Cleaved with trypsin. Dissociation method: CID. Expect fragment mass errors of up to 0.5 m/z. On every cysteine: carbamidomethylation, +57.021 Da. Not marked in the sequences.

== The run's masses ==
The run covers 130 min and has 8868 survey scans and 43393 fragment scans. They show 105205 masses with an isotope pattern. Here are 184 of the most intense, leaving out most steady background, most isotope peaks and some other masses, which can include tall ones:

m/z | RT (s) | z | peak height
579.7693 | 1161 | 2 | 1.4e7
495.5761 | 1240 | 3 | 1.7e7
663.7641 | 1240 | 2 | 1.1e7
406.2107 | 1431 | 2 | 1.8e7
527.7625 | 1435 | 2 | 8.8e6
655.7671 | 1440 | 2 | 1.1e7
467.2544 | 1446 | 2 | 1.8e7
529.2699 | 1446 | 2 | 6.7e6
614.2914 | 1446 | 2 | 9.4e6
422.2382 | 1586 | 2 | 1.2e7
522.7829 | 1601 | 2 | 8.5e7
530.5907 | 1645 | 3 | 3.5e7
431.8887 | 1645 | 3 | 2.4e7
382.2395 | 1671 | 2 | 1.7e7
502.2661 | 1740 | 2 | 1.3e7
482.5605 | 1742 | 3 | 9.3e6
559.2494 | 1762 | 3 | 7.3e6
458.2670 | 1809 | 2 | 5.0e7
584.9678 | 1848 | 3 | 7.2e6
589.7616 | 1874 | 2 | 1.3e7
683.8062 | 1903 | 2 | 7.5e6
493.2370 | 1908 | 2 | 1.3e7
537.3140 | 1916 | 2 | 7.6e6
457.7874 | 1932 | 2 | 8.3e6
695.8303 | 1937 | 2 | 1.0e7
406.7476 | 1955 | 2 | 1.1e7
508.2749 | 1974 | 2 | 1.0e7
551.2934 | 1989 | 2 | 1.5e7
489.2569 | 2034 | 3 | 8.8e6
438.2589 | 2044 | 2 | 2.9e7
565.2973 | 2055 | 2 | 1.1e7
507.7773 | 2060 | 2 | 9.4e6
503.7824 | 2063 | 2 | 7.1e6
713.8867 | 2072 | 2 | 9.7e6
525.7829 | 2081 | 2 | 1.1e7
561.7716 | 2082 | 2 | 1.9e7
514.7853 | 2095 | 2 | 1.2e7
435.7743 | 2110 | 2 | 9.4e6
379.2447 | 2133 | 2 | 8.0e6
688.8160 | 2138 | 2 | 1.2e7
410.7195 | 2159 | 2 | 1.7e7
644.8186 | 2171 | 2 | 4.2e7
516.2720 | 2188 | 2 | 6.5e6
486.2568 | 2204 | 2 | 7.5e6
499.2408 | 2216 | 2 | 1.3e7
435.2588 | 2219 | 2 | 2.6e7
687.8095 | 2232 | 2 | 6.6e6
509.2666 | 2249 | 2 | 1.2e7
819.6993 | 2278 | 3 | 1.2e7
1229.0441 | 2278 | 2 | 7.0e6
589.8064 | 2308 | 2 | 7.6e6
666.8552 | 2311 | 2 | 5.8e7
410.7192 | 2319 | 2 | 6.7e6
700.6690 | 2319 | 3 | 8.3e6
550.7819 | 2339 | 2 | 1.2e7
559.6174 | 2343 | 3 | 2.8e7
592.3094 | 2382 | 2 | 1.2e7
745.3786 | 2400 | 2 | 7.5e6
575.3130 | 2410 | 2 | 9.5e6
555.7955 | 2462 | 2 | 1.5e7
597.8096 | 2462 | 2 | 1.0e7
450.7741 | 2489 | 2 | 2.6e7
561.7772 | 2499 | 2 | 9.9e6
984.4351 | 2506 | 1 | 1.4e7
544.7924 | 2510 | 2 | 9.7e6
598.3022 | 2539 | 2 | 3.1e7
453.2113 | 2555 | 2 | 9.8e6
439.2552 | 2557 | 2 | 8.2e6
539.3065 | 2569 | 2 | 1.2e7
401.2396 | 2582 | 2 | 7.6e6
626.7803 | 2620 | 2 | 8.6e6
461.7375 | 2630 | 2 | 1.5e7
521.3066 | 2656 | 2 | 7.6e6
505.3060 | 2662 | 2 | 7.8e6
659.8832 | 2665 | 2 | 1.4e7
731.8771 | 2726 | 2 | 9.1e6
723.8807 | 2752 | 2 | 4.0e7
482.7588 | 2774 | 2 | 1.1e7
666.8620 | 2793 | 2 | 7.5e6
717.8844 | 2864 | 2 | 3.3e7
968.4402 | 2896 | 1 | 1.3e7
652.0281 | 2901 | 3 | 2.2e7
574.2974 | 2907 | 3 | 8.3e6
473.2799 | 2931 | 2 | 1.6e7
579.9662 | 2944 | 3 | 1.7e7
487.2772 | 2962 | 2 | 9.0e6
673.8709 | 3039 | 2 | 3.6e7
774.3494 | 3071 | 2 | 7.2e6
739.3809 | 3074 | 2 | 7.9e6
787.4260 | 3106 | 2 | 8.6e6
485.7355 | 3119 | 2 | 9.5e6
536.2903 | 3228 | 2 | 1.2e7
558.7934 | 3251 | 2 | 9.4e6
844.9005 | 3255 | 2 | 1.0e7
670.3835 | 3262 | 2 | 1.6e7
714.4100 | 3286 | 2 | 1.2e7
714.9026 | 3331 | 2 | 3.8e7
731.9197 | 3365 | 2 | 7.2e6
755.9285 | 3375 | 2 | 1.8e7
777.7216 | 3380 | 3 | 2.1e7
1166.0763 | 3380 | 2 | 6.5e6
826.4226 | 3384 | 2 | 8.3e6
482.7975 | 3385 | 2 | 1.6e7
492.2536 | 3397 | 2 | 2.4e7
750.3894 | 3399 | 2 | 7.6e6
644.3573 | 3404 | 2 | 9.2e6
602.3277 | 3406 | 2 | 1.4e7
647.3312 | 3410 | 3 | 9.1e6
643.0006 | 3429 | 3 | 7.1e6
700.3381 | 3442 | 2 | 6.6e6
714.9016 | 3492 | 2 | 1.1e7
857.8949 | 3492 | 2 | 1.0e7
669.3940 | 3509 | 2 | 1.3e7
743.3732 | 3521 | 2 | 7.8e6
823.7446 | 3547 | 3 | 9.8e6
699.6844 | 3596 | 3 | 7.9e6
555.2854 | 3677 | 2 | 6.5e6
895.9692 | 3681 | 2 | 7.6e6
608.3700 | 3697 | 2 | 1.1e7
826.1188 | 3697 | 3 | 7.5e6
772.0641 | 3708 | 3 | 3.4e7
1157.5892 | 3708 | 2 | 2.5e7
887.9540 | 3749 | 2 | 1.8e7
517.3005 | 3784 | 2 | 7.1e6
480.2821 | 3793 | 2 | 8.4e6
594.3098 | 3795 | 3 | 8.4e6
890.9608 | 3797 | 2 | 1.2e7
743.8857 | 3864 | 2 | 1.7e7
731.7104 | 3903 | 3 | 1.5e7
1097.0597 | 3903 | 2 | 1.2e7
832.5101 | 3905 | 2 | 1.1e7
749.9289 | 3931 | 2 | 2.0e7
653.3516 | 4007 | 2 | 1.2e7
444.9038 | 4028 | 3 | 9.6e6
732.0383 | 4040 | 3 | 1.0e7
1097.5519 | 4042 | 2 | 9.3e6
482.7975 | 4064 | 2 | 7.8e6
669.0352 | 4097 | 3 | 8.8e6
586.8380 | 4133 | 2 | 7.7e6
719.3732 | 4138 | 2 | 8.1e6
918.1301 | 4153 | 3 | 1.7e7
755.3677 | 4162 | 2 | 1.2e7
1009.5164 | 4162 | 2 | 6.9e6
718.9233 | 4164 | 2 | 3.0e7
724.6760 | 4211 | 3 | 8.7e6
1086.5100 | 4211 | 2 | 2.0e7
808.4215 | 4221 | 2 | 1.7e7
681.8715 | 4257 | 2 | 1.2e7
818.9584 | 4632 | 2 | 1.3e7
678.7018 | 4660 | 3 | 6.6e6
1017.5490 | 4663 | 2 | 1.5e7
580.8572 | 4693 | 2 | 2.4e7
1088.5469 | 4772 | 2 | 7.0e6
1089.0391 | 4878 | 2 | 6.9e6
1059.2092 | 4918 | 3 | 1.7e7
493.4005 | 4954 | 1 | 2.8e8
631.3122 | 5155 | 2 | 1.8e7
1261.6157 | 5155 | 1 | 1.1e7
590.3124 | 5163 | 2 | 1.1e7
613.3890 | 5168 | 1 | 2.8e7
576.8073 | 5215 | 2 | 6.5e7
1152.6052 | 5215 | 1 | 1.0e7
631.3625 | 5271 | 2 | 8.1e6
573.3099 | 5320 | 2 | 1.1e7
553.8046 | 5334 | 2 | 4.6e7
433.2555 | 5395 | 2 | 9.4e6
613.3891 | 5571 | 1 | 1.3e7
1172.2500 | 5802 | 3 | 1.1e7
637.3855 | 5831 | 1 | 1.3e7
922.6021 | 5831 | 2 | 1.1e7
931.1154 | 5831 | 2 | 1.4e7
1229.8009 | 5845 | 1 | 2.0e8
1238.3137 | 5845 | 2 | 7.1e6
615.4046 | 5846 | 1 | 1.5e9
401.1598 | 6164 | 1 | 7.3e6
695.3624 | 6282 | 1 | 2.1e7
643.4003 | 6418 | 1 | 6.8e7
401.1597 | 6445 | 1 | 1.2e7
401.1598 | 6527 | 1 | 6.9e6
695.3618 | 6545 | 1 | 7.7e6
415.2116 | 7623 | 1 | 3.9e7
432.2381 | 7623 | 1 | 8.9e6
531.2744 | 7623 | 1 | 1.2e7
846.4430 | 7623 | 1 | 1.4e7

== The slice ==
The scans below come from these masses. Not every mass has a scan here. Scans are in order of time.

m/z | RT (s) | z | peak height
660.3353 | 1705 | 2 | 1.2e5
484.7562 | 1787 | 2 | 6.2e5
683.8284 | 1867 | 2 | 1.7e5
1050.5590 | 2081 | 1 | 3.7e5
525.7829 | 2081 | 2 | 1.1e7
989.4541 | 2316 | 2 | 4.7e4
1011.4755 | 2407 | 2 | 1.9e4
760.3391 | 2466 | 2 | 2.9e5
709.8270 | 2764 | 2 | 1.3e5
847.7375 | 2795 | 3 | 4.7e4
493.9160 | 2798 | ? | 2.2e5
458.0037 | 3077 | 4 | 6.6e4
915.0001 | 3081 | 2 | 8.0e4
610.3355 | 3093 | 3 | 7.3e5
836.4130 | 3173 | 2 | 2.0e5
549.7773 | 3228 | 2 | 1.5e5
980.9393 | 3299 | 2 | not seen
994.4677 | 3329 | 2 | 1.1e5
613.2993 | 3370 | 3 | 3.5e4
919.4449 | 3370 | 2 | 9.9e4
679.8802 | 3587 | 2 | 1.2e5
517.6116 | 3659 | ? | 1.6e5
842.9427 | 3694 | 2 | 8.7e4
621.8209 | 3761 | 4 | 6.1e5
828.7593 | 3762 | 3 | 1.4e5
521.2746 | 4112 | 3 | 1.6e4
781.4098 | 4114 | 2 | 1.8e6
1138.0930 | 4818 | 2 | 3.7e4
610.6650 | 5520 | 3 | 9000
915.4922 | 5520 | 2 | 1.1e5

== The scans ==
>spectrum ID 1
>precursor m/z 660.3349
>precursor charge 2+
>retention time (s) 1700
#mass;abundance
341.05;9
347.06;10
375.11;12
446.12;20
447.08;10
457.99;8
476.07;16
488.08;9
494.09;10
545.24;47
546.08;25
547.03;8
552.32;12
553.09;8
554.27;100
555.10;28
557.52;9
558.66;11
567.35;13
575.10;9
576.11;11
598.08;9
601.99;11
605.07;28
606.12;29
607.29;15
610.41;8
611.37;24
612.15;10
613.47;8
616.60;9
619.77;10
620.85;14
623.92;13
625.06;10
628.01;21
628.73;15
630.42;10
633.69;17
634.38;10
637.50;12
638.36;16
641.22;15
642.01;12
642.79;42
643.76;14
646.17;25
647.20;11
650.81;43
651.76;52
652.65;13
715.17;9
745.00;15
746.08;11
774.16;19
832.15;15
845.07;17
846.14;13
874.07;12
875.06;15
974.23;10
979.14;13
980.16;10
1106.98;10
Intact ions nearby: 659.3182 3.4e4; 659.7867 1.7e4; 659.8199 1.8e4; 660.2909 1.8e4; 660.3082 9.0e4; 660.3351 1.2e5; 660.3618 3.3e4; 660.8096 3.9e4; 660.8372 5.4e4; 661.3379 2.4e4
Interpreted peaks:
- 347.06: y3
- 476.07: y4
- 605.07: y5
- 832.15: y7
- 979.14: y8
- 554.27: y9(2+)
- 341.05: b3
- 488.08: b4
- 601.99: b5
- 715.17: b6
- 457.99: y4-18
- 545.24: y9-18(2+)
- 980.16: y8+i
Proposed sequence: VIQM[Oxidation]NIEETAR [99%]

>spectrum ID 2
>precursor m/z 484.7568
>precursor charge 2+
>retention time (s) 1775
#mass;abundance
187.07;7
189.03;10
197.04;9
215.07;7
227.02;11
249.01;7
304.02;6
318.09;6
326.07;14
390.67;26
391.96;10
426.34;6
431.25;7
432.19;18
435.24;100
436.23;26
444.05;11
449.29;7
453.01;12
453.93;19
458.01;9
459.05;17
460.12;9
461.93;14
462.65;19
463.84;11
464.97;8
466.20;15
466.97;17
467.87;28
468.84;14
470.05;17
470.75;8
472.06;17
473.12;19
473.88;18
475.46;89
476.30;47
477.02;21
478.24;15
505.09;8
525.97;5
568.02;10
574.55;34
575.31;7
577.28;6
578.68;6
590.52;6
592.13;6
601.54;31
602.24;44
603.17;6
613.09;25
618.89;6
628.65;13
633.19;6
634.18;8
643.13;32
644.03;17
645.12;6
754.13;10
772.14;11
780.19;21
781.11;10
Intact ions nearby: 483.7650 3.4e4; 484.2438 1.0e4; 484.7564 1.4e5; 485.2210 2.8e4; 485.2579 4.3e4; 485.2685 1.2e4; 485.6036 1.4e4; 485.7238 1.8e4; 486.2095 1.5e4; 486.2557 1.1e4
Interpreted peaks:
- 189.03: b2
- 577.28: b5
- 318.09: b3-18
- 475.46: prec-18(2+)
Proposed sequence: TSFQLTGSK [35%]

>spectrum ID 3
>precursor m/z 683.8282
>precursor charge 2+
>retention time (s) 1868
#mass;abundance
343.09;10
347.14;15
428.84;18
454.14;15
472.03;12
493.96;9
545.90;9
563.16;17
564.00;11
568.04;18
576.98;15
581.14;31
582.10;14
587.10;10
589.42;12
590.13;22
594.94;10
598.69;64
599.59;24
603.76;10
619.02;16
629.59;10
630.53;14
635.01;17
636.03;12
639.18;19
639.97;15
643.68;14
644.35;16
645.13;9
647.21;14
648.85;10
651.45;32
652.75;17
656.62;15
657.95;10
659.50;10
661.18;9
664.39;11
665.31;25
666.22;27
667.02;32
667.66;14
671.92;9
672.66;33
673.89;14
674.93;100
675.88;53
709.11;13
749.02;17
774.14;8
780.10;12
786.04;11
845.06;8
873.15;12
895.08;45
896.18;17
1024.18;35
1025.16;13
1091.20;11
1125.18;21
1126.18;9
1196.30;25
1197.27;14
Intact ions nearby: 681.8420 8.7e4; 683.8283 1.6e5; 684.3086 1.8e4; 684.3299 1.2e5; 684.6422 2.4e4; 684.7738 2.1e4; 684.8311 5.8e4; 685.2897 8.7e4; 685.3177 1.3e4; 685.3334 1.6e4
Interpreted peaks:
- 347.14: y3
- 493.96: y4
- 581.14: y5
- 709.11: y6
- 780.10: y7
- 895.08: y8
- 1024.18: y9
- 1125.18: y10
- 1196.30: y11
- 598.69: y11(2+)
- 343.09: b4
- 472.03: b5
- 587.10: b6
- 657.95: b7
- 786.04: b8
- 873.15: b9
- 1091.20: b11
- 454.14: b5-18
- 563.16: y10(2+) or y5-18
- 674.93: prec-18(2+)
- 582.10: y5+i
- 896.18: y8+i
- 1025.16: y9+i
- 1126.18: y10+i
- 1197.27: y11+i
Proposed sequence: AVATEDAQSFAEK [99%]

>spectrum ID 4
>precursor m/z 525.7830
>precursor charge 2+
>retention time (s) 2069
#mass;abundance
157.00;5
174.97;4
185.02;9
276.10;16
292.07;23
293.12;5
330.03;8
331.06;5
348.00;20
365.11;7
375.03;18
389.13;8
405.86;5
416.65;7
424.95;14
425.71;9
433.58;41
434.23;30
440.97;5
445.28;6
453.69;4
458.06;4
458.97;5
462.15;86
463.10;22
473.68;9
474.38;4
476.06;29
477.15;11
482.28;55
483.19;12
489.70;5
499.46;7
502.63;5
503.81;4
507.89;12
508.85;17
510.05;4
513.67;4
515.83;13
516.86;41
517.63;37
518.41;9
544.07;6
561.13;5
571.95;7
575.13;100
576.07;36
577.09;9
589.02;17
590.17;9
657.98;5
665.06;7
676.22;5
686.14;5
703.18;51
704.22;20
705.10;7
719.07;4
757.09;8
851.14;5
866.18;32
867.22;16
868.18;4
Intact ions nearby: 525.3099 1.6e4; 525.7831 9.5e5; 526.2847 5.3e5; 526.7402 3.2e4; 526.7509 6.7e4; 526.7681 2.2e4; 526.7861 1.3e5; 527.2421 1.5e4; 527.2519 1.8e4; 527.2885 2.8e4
Interpreted peaks:
- 174.97: y1
- 276.10: y2
- 375.03: y3
- 462.15: y4
- 575.13: y5
- 703.18: y6
- 866.18: y7
- 433.58: y7(2+)
- 482.28: y8(2+)
- 185.02: b2
- 348.00: b3
- 476.06: b4
- 589.02: b5
- 676.22: b6
- 686.14: y6-17
- 330.03: b3-18
- 458.06: b4-18
- 458.97: b4-17
- 561.13: a5
- 516.86: prec-18(2+)
- 463.10: y4+i
- 477.15: b4+i
- 576.07: y5+i
- 704.22: y6+i
- 867.22: y7+i
Proposed sequence: SPYQLSVTR [99%]

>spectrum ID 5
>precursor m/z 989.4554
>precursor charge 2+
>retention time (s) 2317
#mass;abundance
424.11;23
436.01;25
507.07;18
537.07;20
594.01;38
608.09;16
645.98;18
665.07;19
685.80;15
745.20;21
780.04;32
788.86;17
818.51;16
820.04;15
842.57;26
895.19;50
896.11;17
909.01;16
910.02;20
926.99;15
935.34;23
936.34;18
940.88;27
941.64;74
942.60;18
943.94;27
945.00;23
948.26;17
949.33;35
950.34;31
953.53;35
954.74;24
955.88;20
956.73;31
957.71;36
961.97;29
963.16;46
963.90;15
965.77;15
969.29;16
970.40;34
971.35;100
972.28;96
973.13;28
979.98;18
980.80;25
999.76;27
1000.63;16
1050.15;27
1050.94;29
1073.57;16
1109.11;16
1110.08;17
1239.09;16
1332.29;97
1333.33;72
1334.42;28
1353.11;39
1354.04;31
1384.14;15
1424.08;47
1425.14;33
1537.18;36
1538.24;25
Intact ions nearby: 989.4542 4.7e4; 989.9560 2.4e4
Interpreted peaks:
- 436.01: y4
- 507.07: y5
- 594.01: y6
- 665.07: y7
- 780.04: y8
- 895.19: y9
- 1109.11: y11
- 1353.11: y13
- 1424.08: y14
- 1537.18: y15
- 818.51: y16(2+)
- 1384.14: b14
- 537.07: b6-17
- 608.09: b7-17
- 979.98: prec-18(2+)
- 896.11: y9+i
- 1354.04: y13+i
- 1425.14: y14+i
- 1538.24: y15+i
Proposed sequence: QAAAVLADEDVDDASASSSR [99%]

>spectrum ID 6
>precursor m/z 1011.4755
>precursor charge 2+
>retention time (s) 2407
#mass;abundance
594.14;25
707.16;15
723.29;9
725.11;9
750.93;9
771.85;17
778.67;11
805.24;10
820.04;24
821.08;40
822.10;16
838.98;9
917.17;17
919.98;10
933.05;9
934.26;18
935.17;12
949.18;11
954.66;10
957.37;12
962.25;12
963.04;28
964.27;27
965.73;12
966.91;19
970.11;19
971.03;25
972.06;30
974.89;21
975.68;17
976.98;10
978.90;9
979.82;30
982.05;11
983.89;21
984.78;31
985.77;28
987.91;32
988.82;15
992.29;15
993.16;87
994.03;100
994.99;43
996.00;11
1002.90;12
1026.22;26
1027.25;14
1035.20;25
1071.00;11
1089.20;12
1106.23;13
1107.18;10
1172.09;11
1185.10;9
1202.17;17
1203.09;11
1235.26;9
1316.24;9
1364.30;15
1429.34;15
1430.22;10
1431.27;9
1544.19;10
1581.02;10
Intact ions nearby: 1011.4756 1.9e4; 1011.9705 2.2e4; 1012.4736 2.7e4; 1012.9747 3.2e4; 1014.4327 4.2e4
Interpreted peaks:
- 820.04: y7
- 933.05: y8
- 954.66: y18(2+)
- 917.17: b9
- 1089.20: b11
- 1202.17: b12
- 1316.24: b13
- 1429.34: b14
- 970.11: b10-18
- 971.03: b10-17
- 1203.09: b12+i
- 1430.22: b14+i
Proposed sequence: LSGGQSEEEATLNLNAM[Oxidation]NK [25%]

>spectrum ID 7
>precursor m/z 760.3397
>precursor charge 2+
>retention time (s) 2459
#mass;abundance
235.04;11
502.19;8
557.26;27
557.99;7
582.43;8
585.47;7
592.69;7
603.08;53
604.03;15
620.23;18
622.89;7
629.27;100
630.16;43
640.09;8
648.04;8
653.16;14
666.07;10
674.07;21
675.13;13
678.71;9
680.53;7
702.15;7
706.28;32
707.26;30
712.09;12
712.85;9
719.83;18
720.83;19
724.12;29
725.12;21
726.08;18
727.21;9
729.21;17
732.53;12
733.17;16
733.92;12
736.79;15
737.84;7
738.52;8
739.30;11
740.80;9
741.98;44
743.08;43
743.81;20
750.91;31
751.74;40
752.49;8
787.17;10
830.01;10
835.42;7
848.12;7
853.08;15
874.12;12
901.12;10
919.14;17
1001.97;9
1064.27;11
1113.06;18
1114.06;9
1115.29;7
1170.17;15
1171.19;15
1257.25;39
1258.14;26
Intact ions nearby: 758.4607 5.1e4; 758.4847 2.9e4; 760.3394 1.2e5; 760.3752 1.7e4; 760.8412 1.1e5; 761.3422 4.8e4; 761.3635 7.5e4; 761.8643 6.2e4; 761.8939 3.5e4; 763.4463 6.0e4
Interpreted peaks:
- 622.89: y5
- 724.12: y6
- 853.08: y7
- 557.26: y9(2+)
- 1170.17: y10
- 585.47: y10(2+)
- 1257.25: y11
- 629.27: y11(2+)
- 678.71: y12(2+)
- 235.04: a2
- 750.91: prec-18(2+)
- 1258.14: y11+i
Proposed sequence: YVSGPYETEDGFR [99%]

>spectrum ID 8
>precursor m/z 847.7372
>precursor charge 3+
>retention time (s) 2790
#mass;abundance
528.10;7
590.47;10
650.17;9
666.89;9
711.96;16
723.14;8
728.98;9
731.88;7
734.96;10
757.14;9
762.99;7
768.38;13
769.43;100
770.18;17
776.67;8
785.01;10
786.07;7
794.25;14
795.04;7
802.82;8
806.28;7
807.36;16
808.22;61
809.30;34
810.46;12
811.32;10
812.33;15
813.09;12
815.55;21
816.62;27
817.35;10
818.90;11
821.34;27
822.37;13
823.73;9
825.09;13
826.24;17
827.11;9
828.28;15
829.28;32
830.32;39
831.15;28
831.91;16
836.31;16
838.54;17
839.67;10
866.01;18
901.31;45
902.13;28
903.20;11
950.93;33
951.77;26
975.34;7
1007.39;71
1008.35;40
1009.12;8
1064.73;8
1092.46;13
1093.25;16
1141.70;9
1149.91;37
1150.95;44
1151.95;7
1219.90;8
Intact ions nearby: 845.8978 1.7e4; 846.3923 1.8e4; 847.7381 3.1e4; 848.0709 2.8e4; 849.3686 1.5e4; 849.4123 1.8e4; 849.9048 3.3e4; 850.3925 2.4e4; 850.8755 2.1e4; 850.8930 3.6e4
Interpreted peaks:
- 734.96: y13(2+)
- 808.22: y14(2+)
- 866.01: y15(2+)
- 901.31: y16(2+)
- 950.93: y17(2+)
- 1007.39: y18(2+)
- 1092.46: y20(2+)
- 728.98: y20(3+)
- 1149.91: y21(2+)
- 528.10: b5
Proposed sequence: NQDGILVADM[Oxidation]SSNFCSKPVEVSK [90%]

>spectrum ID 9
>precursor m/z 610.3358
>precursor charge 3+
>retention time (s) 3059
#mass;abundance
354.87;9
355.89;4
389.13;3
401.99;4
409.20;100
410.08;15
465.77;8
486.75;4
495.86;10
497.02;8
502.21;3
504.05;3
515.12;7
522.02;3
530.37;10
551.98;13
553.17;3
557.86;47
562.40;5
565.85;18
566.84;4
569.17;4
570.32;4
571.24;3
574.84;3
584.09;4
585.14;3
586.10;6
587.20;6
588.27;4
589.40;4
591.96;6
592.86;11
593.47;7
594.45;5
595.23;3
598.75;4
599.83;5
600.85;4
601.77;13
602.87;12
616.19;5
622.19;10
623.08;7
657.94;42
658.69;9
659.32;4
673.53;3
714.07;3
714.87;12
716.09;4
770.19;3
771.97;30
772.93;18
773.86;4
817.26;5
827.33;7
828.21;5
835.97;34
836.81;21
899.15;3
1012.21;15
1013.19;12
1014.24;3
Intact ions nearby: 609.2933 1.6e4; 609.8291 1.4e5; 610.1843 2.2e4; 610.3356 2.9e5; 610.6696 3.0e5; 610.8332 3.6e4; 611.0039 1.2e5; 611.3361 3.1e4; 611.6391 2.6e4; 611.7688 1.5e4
Interpreted peaks:
- 409.20: y7(2+)
- 465.77: y8(2+)
- 530.37: y9(2+)
- 565.85: y10(2+)
- 622.19: y11(2+)
- 657.94: y12(2+)
- 771.97: y14(2+)
- 835.97: y15(2+)
- 557.86: y15(3+)
Proposed sequence: SAQDIALAELPPTHPIR [99%]

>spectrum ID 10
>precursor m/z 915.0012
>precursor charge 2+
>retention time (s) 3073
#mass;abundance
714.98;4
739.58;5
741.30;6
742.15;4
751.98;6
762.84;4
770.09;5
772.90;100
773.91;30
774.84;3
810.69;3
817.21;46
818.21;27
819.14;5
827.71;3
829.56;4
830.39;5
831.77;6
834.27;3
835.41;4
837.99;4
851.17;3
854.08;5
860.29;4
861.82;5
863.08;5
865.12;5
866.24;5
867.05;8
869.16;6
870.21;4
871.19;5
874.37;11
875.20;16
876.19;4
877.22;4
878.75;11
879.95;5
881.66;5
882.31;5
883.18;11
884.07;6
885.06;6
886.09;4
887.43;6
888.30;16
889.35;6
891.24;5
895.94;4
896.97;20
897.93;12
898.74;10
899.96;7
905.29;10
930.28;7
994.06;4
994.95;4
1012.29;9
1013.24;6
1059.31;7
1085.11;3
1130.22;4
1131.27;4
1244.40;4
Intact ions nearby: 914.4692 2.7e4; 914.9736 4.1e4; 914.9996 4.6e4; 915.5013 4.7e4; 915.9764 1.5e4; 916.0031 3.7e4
Interpreted peaks:
- 817.21: y7
- 930.28: y8
- 1059.31: y9
- 770.09: b8
- 1012.29: b10
- 818.21: y7+i
- 1013.24: b10+i
Proposed sequence: SAQDIALAELPPTHPIR [90%]

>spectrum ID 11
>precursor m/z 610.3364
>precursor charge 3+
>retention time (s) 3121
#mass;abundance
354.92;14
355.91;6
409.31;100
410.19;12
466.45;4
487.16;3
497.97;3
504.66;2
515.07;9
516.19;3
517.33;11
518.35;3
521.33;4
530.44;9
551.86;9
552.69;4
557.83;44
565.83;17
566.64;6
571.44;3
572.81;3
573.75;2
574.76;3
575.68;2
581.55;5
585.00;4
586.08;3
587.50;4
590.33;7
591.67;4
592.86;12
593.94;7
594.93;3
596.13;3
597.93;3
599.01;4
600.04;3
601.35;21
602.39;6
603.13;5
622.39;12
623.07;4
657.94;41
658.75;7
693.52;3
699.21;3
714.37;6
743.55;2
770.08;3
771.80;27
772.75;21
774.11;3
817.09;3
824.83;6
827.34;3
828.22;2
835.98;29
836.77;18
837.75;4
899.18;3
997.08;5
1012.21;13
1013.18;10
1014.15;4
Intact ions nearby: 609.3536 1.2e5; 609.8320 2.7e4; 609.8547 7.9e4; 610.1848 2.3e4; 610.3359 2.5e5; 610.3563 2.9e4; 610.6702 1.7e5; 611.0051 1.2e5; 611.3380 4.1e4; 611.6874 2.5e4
The same precursor as scan 9. The peaks in common include scan 9's y7(2+), y9(2+), y10(2+), y11(2+), y12(2+), y15(2+) and y15(3+).
Interpreted peaks:
- 409.31: y7(2+)
- 530.44: y9(2+)
- 565.83: y10(2+)
- 622.39: y11(2+)
- 657.94: y12(2+)
- 835.98: y15(2+)
- 557.83: y15(3+)
- 515.07: b5 or y14(3+)
- 771.80: b15(2+) or y14(2+)
Proposed sequence: SAQDIALAELPPTHPIR [99%]

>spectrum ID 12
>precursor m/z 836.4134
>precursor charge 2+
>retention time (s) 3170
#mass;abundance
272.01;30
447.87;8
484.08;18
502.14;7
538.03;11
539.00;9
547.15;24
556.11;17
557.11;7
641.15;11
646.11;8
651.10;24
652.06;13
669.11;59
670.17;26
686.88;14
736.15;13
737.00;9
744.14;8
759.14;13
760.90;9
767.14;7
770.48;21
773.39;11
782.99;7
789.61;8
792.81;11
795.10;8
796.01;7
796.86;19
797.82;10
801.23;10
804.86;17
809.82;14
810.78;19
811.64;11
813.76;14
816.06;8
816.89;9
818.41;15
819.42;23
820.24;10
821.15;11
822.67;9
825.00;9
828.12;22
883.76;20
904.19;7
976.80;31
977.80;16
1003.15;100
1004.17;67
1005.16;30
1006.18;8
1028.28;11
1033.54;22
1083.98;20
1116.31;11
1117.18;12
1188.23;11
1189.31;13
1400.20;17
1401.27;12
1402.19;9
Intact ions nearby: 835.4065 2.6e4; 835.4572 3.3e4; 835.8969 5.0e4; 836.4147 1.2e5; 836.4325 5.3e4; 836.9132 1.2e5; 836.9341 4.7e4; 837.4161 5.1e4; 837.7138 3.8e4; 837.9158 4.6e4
Interpreted peaks:
- 484.08: y4
- 1003.15: y8
- 502.14: y8(2+)
- 1116.31: y9
- 686.88: y13(2+)
- 736.15: y14(2+)
- 556.11: b7
- 669.11: b8
- 538.03: b7-18
- 651.10: b8-18
- 641.15: a8
- 272.01: y2 or a3
- 557.11: b7+i
- 652.06: b8-18+i
- 670.17: b8+i
- 1004.17: y8+i
Proposed sequence: AEVGAGALPYCVPDPR [90%]

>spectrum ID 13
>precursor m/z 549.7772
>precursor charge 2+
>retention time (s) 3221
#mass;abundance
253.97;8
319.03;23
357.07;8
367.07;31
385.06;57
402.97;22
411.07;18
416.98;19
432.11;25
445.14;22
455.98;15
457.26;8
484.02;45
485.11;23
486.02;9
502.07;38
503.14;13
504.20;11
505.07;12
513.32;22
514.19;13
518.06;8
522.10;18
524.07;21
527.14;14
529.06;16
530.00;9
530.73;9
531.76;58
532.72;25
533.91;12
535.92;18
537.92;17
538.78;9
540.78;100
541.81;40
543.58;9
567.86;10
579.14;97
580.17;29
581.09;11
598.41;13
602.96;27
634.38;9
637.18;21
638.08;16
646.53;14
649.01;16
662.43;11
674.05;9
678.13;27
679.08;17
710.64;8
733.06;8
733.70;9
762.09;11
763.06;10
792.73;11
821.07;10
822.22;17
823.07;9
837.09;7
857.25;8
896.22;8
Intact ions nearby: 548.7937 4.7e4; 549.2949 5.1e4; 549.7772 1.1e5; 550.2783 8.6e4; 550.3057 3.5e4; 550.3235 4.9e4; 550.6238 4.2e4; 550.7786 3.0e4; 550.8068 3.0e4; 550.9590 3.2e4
Interpreted peaks:
- 319.03: y3
- 432.11: y4
- 579.14: y5
- 678.13: y6
- 822.22: y8
- 837.09: b8
- 402.97: b4-18
- 502.07: b5-18
- 540.78: prec-18(2+)
- 503.14: b5-18+i
- 580.17: y5+i
- 823.07: y8+i
Proposed sequence: EFGSVFLGDK [95%]

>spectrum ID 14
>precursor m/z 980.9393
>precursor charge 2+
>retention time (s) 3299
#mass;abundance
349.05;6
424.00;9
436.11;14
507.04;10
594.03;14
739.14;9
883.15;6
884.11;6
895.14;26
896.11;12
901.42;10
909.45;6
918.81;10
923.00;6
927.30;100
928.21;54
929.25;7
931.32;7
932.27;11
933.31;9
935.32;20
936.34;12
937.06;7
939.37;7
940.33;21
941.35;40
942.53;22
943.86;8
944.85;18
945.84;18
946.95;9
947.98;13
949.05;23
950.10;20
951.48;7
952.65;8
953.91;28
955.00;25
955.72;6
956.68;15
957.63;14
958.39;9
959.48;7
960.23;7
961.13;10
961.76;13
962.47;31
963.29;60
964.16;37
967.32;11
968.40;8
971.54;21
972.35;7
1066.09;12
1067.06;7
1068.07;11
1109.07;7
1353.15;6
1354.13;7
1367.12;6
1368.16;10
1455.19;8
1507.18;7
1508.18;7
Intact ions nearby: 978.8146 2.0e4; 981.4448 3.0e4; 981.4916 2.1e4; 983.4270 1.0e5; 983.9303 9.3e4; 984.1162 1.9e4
Relative to scan 5, this peptide measures about 17.03 Da lighter. The peaks in common include that scan's y4, y5, y6 and y9.
Interpreted peaks:
- 349.05: y3
- 436.11: y4
- 507.04: y5
- 594.03: y6
- 895.14: y9
- 424.00: b5
- 967.32: b10
- 1066.09: b11
- 939.37: a10
- 896.11: y9+i
- 968.40: b10+i
- 1067.06: b11+i
Proposed sequence: [Gln->pyro-Glu]-QAAAVLADEDVDDASASSSR [90%]

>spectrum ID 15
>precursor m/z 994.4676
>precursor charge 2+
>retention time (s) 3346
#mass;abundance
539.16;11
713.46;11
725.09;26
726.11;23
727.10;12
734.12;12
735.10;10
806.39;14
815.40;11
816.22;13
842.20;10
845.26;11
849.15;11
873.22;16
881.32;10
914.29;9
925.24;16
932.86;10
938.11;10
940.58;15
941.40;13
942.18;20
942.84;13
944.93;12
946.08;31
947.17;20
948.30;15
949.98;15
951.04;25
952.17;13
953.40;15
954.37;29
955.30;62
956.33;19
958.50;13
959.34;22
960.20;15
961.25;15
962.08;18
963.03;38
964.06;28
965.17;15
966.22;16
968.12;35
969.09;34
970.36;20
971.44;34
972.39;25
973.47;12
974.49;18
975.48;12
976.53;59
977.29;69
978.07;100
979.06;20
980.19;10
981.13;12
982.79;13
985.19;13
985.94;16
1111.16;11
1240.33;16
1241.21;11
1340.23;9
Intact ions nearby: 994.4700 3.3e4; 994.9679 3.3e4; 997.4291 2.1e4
Interpreted peaks:
- 539.16: y4
- 725.09: y5
- 925.24: y7
- 1111.16: y9
- 1240.33: y10
- 873.22: y15(2+)
- 985.19: prec-18(2+)
- 1241.21: y10+i
Proposed sequence: NQDGYAVEADSLWLHNR [90%]

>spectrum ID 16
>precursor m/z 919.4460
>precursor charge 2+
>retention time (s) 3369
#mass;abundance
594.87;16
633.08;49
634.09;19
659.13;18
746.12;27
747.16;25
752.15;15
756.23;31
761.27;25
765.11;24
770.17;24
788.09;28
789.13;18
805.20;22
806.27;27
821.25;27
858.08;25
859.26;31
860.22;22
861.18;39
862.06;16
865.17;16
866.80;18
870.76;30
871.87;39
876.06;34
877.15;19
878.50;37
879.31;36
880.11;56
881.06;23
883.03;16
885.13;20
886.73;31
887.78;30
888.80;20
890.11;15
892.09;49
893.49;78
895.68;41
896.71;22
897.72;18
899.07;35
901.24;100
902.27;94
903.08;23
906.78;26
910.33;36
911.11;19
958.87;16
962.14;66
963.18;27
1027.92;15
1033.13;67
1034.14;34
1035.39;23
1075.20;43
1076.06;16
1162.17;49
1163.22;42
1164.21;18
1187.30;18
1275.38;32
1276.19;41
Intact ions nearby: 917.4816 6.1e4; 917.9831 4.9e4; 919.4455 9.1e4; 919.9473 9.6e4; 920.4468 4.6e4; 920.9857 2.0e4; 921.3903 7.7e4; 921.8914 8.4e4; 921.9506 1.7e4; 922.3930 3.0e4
Interpreted peaks:
- 633.08: y5
- 746.12: y6
- 861.18: y7
- 962.14: y8
- 1033.13: y9
- 1162.17: y10
- 1275.38: y11
- 805.20: b7
- 876.06: b8
- 659.13: b6-17
- 788.09: b7-17
- 858.08: b8-18
- 1187.30: b11-18
- 910.33: prec-18(2+)
- 634.09: y5+i
- 789.13: b7-17+i
- 862.06: y7+i
- 877.15: b8+i
- 963.18: y8+i
- 1034.14: y9+i
- 1163.22: y10+i
Proposed sequence: FTNSLLEATDLNEDQK [90%]

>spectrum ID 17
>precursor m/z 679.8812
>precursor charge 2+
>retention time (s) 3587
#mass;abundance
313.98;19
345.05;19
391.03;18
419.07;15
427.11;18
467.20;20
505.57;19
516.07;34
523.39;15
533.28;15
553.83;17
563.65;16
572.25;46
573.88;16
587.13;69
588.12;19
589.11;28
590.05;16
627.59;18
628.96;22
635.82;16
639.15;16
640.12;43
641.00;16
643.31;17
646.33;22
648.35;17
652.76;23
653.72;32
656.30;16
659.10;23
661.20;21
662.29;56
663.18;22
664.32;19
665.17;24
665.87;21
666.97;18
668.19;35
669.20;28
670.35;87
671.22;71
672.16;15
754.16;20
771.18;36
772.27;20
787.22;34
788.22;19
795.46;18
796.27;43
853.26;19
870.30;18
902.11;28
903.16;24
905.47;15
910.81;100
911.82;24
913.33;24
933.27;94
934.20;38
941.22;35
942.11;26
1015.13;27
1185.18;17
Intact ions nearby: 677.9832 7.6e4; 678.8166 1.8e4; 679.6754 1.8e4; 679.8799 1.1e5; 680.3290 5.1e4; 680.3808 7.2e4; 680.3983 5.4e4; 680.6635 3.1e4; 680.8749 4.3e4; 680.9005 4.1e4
Interpreted peaks:
- 516.07: y4
- 587.13: y5
- 787.22: y7
- 902.11: y8
- 572.25: b5
- 659.10: b6
- 754.16: b7-18
- 588.12: y5+i
- 788.22: y7+i
Proposed sequence: LTELDSIAQQIK [50%]; else LTELDSIAQQLK [50%]
Leucine and isoleucine cannot be told apart here.

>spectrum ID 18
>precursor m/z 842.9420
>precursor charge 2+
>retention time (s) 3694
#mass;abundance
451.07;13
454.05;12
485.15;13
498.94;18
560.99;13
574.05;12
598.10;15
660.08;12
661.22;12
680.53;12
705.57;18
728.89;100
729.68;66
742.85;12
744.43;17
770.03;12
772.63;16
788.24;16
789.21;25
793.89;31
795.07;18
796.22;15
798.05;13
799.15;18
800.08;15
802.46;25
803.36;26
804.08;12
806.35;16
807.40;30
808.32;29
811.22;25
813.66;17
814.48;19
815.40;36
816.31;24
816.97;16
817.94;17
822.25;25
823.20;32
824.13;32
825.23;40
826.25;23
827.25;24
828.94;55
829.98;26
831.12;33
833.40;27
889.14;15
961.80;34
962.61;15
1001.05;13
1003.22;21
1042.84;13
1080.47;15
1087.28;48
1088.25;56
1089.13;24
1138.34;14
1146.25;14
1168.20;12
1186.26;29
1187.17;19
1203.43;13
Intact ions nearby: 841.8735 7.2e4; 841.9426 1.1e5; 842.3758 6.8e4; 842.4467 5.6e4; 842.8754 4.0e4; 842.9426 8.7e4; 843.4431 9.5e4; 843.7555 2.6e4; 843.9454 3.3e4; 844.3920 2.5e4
Interpreted peaks:
- 1087.28: y10
- 1186.26: y11
- 807.40: y16(2+)
- 498.94: b6
- 598.10: b7
- 827.25: b10
- 1187.17: y11+i
Proposed sequence: AAGADIVGGDDLIEQIK [90%]

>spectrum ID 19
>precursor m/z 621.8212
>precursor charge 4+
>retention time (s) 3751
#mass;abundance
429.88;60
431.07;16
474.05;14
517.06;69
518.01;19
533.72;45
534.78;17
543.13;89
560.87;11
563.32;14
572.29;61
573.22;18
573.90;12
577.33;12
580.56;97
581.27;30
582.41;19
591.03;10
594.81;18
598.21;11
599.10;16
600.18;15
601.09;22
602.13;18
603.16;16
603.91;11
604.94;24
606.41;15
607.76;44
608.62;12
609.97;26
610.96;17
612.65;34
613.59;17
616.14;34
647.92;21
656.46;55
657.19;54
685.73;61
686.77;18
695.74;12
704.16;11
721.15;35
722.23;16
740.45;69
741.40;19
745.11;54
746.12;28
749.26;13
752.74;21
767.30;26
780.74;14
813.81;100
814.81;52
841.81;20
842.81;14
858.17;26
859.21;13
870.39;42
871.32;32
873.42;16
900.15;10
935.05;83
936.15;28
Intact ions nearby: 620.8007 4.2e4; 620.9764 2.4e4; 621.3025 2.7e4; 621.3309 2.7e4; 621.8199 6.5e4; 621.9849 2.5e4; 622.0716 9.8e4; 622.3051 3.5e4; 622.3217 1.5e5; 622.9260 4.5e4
Interpreted peaks:
- 429.88: y4
- 517.06: y5
- 616.14: y6
- 745.11: y7
- 858.17: y8
- 873.42: y15(2+)
- 740.45: b12(2+)
- 813.81: b13(2+)
- 870.39: b14(2+)
- 935.05: b15(2+)
- 685.73: b17(3+)
- 599.10: y6-17
- 721.15: b6-18
- 431.07: y4+i
- 518.01: y5+i
- 722.23: b6-18+i
- 746.12: y7+i
- 859.21: y8+i
Proposed sequence: M[Oxidation]HLIDISNKPQWFLEVSPEGK [90%]

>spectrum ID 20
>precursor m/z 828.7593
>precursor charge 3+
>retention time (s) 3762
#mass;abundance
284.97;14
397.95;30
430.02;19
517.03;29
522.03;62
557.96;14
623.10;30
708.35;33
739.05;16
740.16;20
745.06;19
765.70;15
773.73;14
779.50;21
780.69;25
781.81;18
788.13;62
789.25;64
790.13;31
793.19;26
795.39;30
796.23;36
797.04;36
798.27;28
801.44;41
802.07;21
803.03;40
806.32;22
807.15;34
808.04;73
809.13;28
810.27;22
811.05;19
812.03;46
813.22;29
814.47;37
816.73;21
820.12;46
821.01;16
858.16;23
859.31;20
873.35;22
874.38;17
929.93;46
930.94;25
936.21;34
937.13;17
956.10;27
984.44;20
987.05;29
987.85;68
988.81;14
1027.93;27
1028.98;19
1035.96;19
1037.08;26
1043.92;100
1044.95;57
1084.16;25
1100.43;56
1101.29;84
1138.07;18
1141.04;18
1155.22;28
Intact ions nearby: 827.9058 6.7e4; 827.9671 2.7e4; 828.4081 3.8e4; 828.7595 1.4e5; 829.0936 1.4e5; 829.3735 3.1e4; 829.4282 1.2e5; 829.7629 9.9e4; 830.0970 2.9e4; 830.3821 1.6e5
Interpreted peaks:
- 873.35: y15(2+)
- 929.93: y16(2+)
- 987.85: y17(2+)
- 1043.92: y18(2+)
- 1100.43: y19(2+)
- 284.97: b2
- 984.44: b16(2+)
- 1027.93: b17(2+)
- 1141.04: b19(2+)
- 430.02: y8(2+) or y4
Proposed sequence: M[Oxidation]HLIDISNKPQWFLEVSPEGK [99%]

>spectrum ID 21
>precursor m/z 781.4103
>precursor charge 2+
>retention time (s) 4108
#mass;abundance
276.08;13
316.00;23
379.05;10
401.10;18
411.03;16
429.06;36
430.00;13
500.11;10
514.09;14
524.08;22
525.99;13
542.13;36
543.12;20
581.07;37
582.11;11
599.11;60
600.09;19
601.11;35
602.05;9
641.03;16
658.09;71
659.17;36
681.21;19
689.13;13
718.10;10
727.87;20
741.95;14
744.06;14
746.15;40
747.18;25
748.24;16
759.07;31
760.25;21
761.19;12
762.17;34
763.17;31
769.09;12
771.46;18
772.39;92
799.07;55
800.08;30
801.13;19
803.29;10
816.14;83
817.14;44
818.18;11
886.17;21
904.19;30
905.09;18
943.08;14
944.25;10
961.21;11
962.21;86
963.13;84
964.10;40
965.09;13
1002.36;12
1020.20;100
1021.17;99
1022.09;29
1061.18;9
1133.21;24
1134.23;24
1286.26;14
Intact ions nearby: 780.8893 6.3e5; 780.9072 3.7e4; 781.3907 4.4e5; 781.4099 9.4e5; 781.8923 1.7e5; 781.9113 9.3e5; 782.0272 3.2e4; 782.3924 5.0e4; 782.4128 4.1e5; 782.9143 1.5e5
Interpreted peaks:
- 276.08: y2
- 601.11: y5
- 658.09: y6
- 759.07: y7
- 816.14: y8
- 1020.20: y10
- 1133.21: y11
- 681.21: y13(2+)
- 316.00: b3
- 429.06: b4
- 542.13: b5
- 599.11: b6
- 746.15: b7
- 803.29: b8
- 904.19: b9
- 961.21: b10
- 1286.26: b13
- 641.03: y6-17
- 411.03: b4-18
- 524.08: b5-18
- 581.07: b6-18
- 886.17: b9-18
- 401.10: a4
- 514.09: a5
- 772.39: prec-18(2+)
- 430.00: b4+i
- 582.11: b6-18+i
- 600.09: b6+i
- 602.05: y5+i
- 659.17: y6+i
- 747.18: b7+i
- 817.14: y8+i
- 905.09: b9+i
Proposed sequence: SLDIIGFGTGPDLEK [99%]

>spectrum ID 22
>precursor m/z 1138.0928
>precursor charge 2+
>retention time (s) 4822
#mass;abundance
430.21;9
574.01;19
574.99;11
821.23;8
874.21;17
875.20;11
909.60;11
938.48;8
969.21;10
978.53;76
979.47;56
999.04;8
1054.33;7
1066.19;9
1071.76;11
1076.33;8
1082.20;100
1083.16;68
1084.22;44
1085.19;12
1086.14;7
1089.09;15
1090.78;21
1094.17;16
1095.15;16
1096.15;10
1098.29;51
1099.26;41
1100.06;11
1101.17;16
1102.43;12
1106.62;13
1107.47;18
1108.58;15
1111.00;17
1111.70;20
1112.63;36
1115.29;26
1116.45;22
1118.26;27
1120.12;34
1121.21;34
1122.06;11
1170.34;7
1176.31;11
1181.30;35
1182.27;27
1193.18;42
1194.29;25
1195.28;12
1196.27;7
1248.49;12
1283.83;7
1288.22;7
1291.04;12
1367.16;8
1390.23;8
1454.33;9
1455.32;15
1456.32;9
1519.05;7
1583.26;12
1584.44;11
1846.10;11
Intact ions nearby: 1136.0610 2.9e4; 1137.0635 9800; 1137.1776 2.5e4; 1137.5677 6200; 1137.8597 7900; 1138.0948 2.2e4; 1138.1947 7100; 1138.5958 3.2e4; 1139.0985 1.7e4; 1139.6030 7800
Interpreted peaks:
- 574.01: y6
- 1082.20: y11
- 1181.30: y12
- 1454.33: y14
- 978.53: y19(2+)
- 821.23: b8
- 1094.17: b10
- 1193.18: b11
- 1076.33: b10-18
- 1066.19: a10
- 1083.16: y11+i
- 1182.27: y12+i
- 1194.29: b11+i
Proposed sequence: YGVPLYGASWVPLNAIGSPDAK [90%]

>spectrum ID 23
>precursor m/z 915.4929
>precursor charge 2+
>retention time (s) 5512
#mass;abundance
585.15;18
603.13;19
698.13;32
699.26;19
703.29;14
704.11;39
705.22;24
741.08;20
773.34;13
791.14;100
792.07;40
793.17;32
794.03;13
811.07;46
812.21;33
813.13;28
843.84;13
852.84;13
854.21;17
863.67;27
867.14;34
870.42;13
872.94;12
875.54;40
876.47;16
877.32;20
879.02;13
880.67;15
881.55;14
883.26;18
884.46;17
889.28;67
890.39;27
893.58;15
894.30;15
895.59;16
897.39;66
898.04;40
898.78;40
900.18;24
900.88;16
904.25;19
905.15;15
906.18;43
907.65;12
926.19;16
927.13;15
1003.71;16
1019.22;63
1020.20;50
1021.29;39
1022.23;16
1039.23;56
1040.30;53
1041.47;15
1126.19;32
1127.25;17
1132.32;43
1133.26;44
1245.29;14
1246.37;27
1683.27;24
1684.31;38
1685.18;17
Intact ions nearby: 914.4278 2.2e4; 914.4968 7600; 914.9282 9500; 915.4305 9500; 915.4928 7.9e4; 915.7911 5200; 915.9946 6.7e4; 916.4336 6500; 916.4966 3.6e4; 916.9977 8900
Interpreted peaks:
- 603.13: y5
- 704.11: y6
- 791.14: y7
- 904.25: y8
- 1019.22: y9
- 1132.32: y10
- 1245.29: y11
- 698.13: b7
- 811.07: b8
- 926.19: b9
- 1039.23: b10
- 1126.19: b11
- 585.15: b6 or y5-18
- 906.18: prec-18(2+)
- 792.07: y7+i
- 1020.20: y9+i
- 1127.25: b11+i
Proposed sequence: GIDLDALLDLSTDELVK [99%]

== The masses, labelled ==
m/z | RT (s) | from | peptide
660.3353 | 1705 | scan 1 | VIQM[Oxidation]NIEETAR
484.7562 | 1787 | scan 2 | TSFQLTGSK (only a guess)
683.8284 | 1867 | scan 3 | AVATEDAQSFAEK
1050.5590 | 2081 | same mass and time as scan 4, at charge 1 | SPYQLSVTR
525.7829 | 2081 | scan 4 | SPYQLSVTR
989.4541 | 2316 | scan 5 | QAAAVLADEDVDDASASSSR
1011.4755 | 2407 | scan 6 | LSGGQSEEEATLNLNAM[Oxidation]NK (only a guess)
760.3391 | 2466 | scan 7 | YVSGPYETEDGFR
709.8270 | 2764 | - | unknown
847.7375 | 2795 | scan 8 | NQDGILVADM[Oxidation]SSNFCSKPVEVSK
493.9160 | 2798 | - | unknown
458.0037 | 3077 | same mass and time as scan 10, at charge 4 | SAQDIALAELPPTHPIR
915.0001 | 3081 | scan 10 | SAQDIALAELPPTHPIR
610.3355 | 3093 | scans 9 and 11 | SAQDIALAELPPTHPIR
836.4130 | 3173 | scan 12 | AEVGAGALPYCVPDPR
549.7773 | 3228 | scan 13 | EFGSVFLGDK
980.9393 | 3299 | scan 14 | [Gln->pyro-Glu]-QAAAVLADEDVDDASASSSR
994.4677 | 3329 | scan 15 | NQDGYAVEADSLWLHNR
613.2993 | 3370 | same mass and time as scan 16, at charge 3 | FTNSLLEATDLNEDQK
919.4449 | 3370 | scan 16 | FTNSLLEATDLNEDQK
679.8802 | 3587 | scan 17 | LTELDSIAQQIK (I or L uncertain)
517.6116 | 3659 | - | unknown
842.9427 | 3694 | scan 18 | AAGADIVGGDDLIEQIK
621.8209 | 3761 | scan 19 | M[Oxidation]HLIDISNKPQWFLEVSPEGK
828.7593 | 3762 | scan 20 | M[Oxidation]HLIDISNKPQWFLEVSPEGK
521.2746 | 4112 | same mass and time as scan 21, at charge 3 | SLDIIGFGTGPDLEK
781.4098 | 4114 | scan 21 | SLDIIGFGTGPDLEK
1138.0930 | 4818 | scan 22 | YGVPLYGASWVPLNAIGSPDAK
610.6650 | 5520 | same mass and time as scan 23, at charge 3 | GIDLDALLDLSTDELVK
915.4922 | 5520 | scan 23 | GIDLDALLDLSTDELVK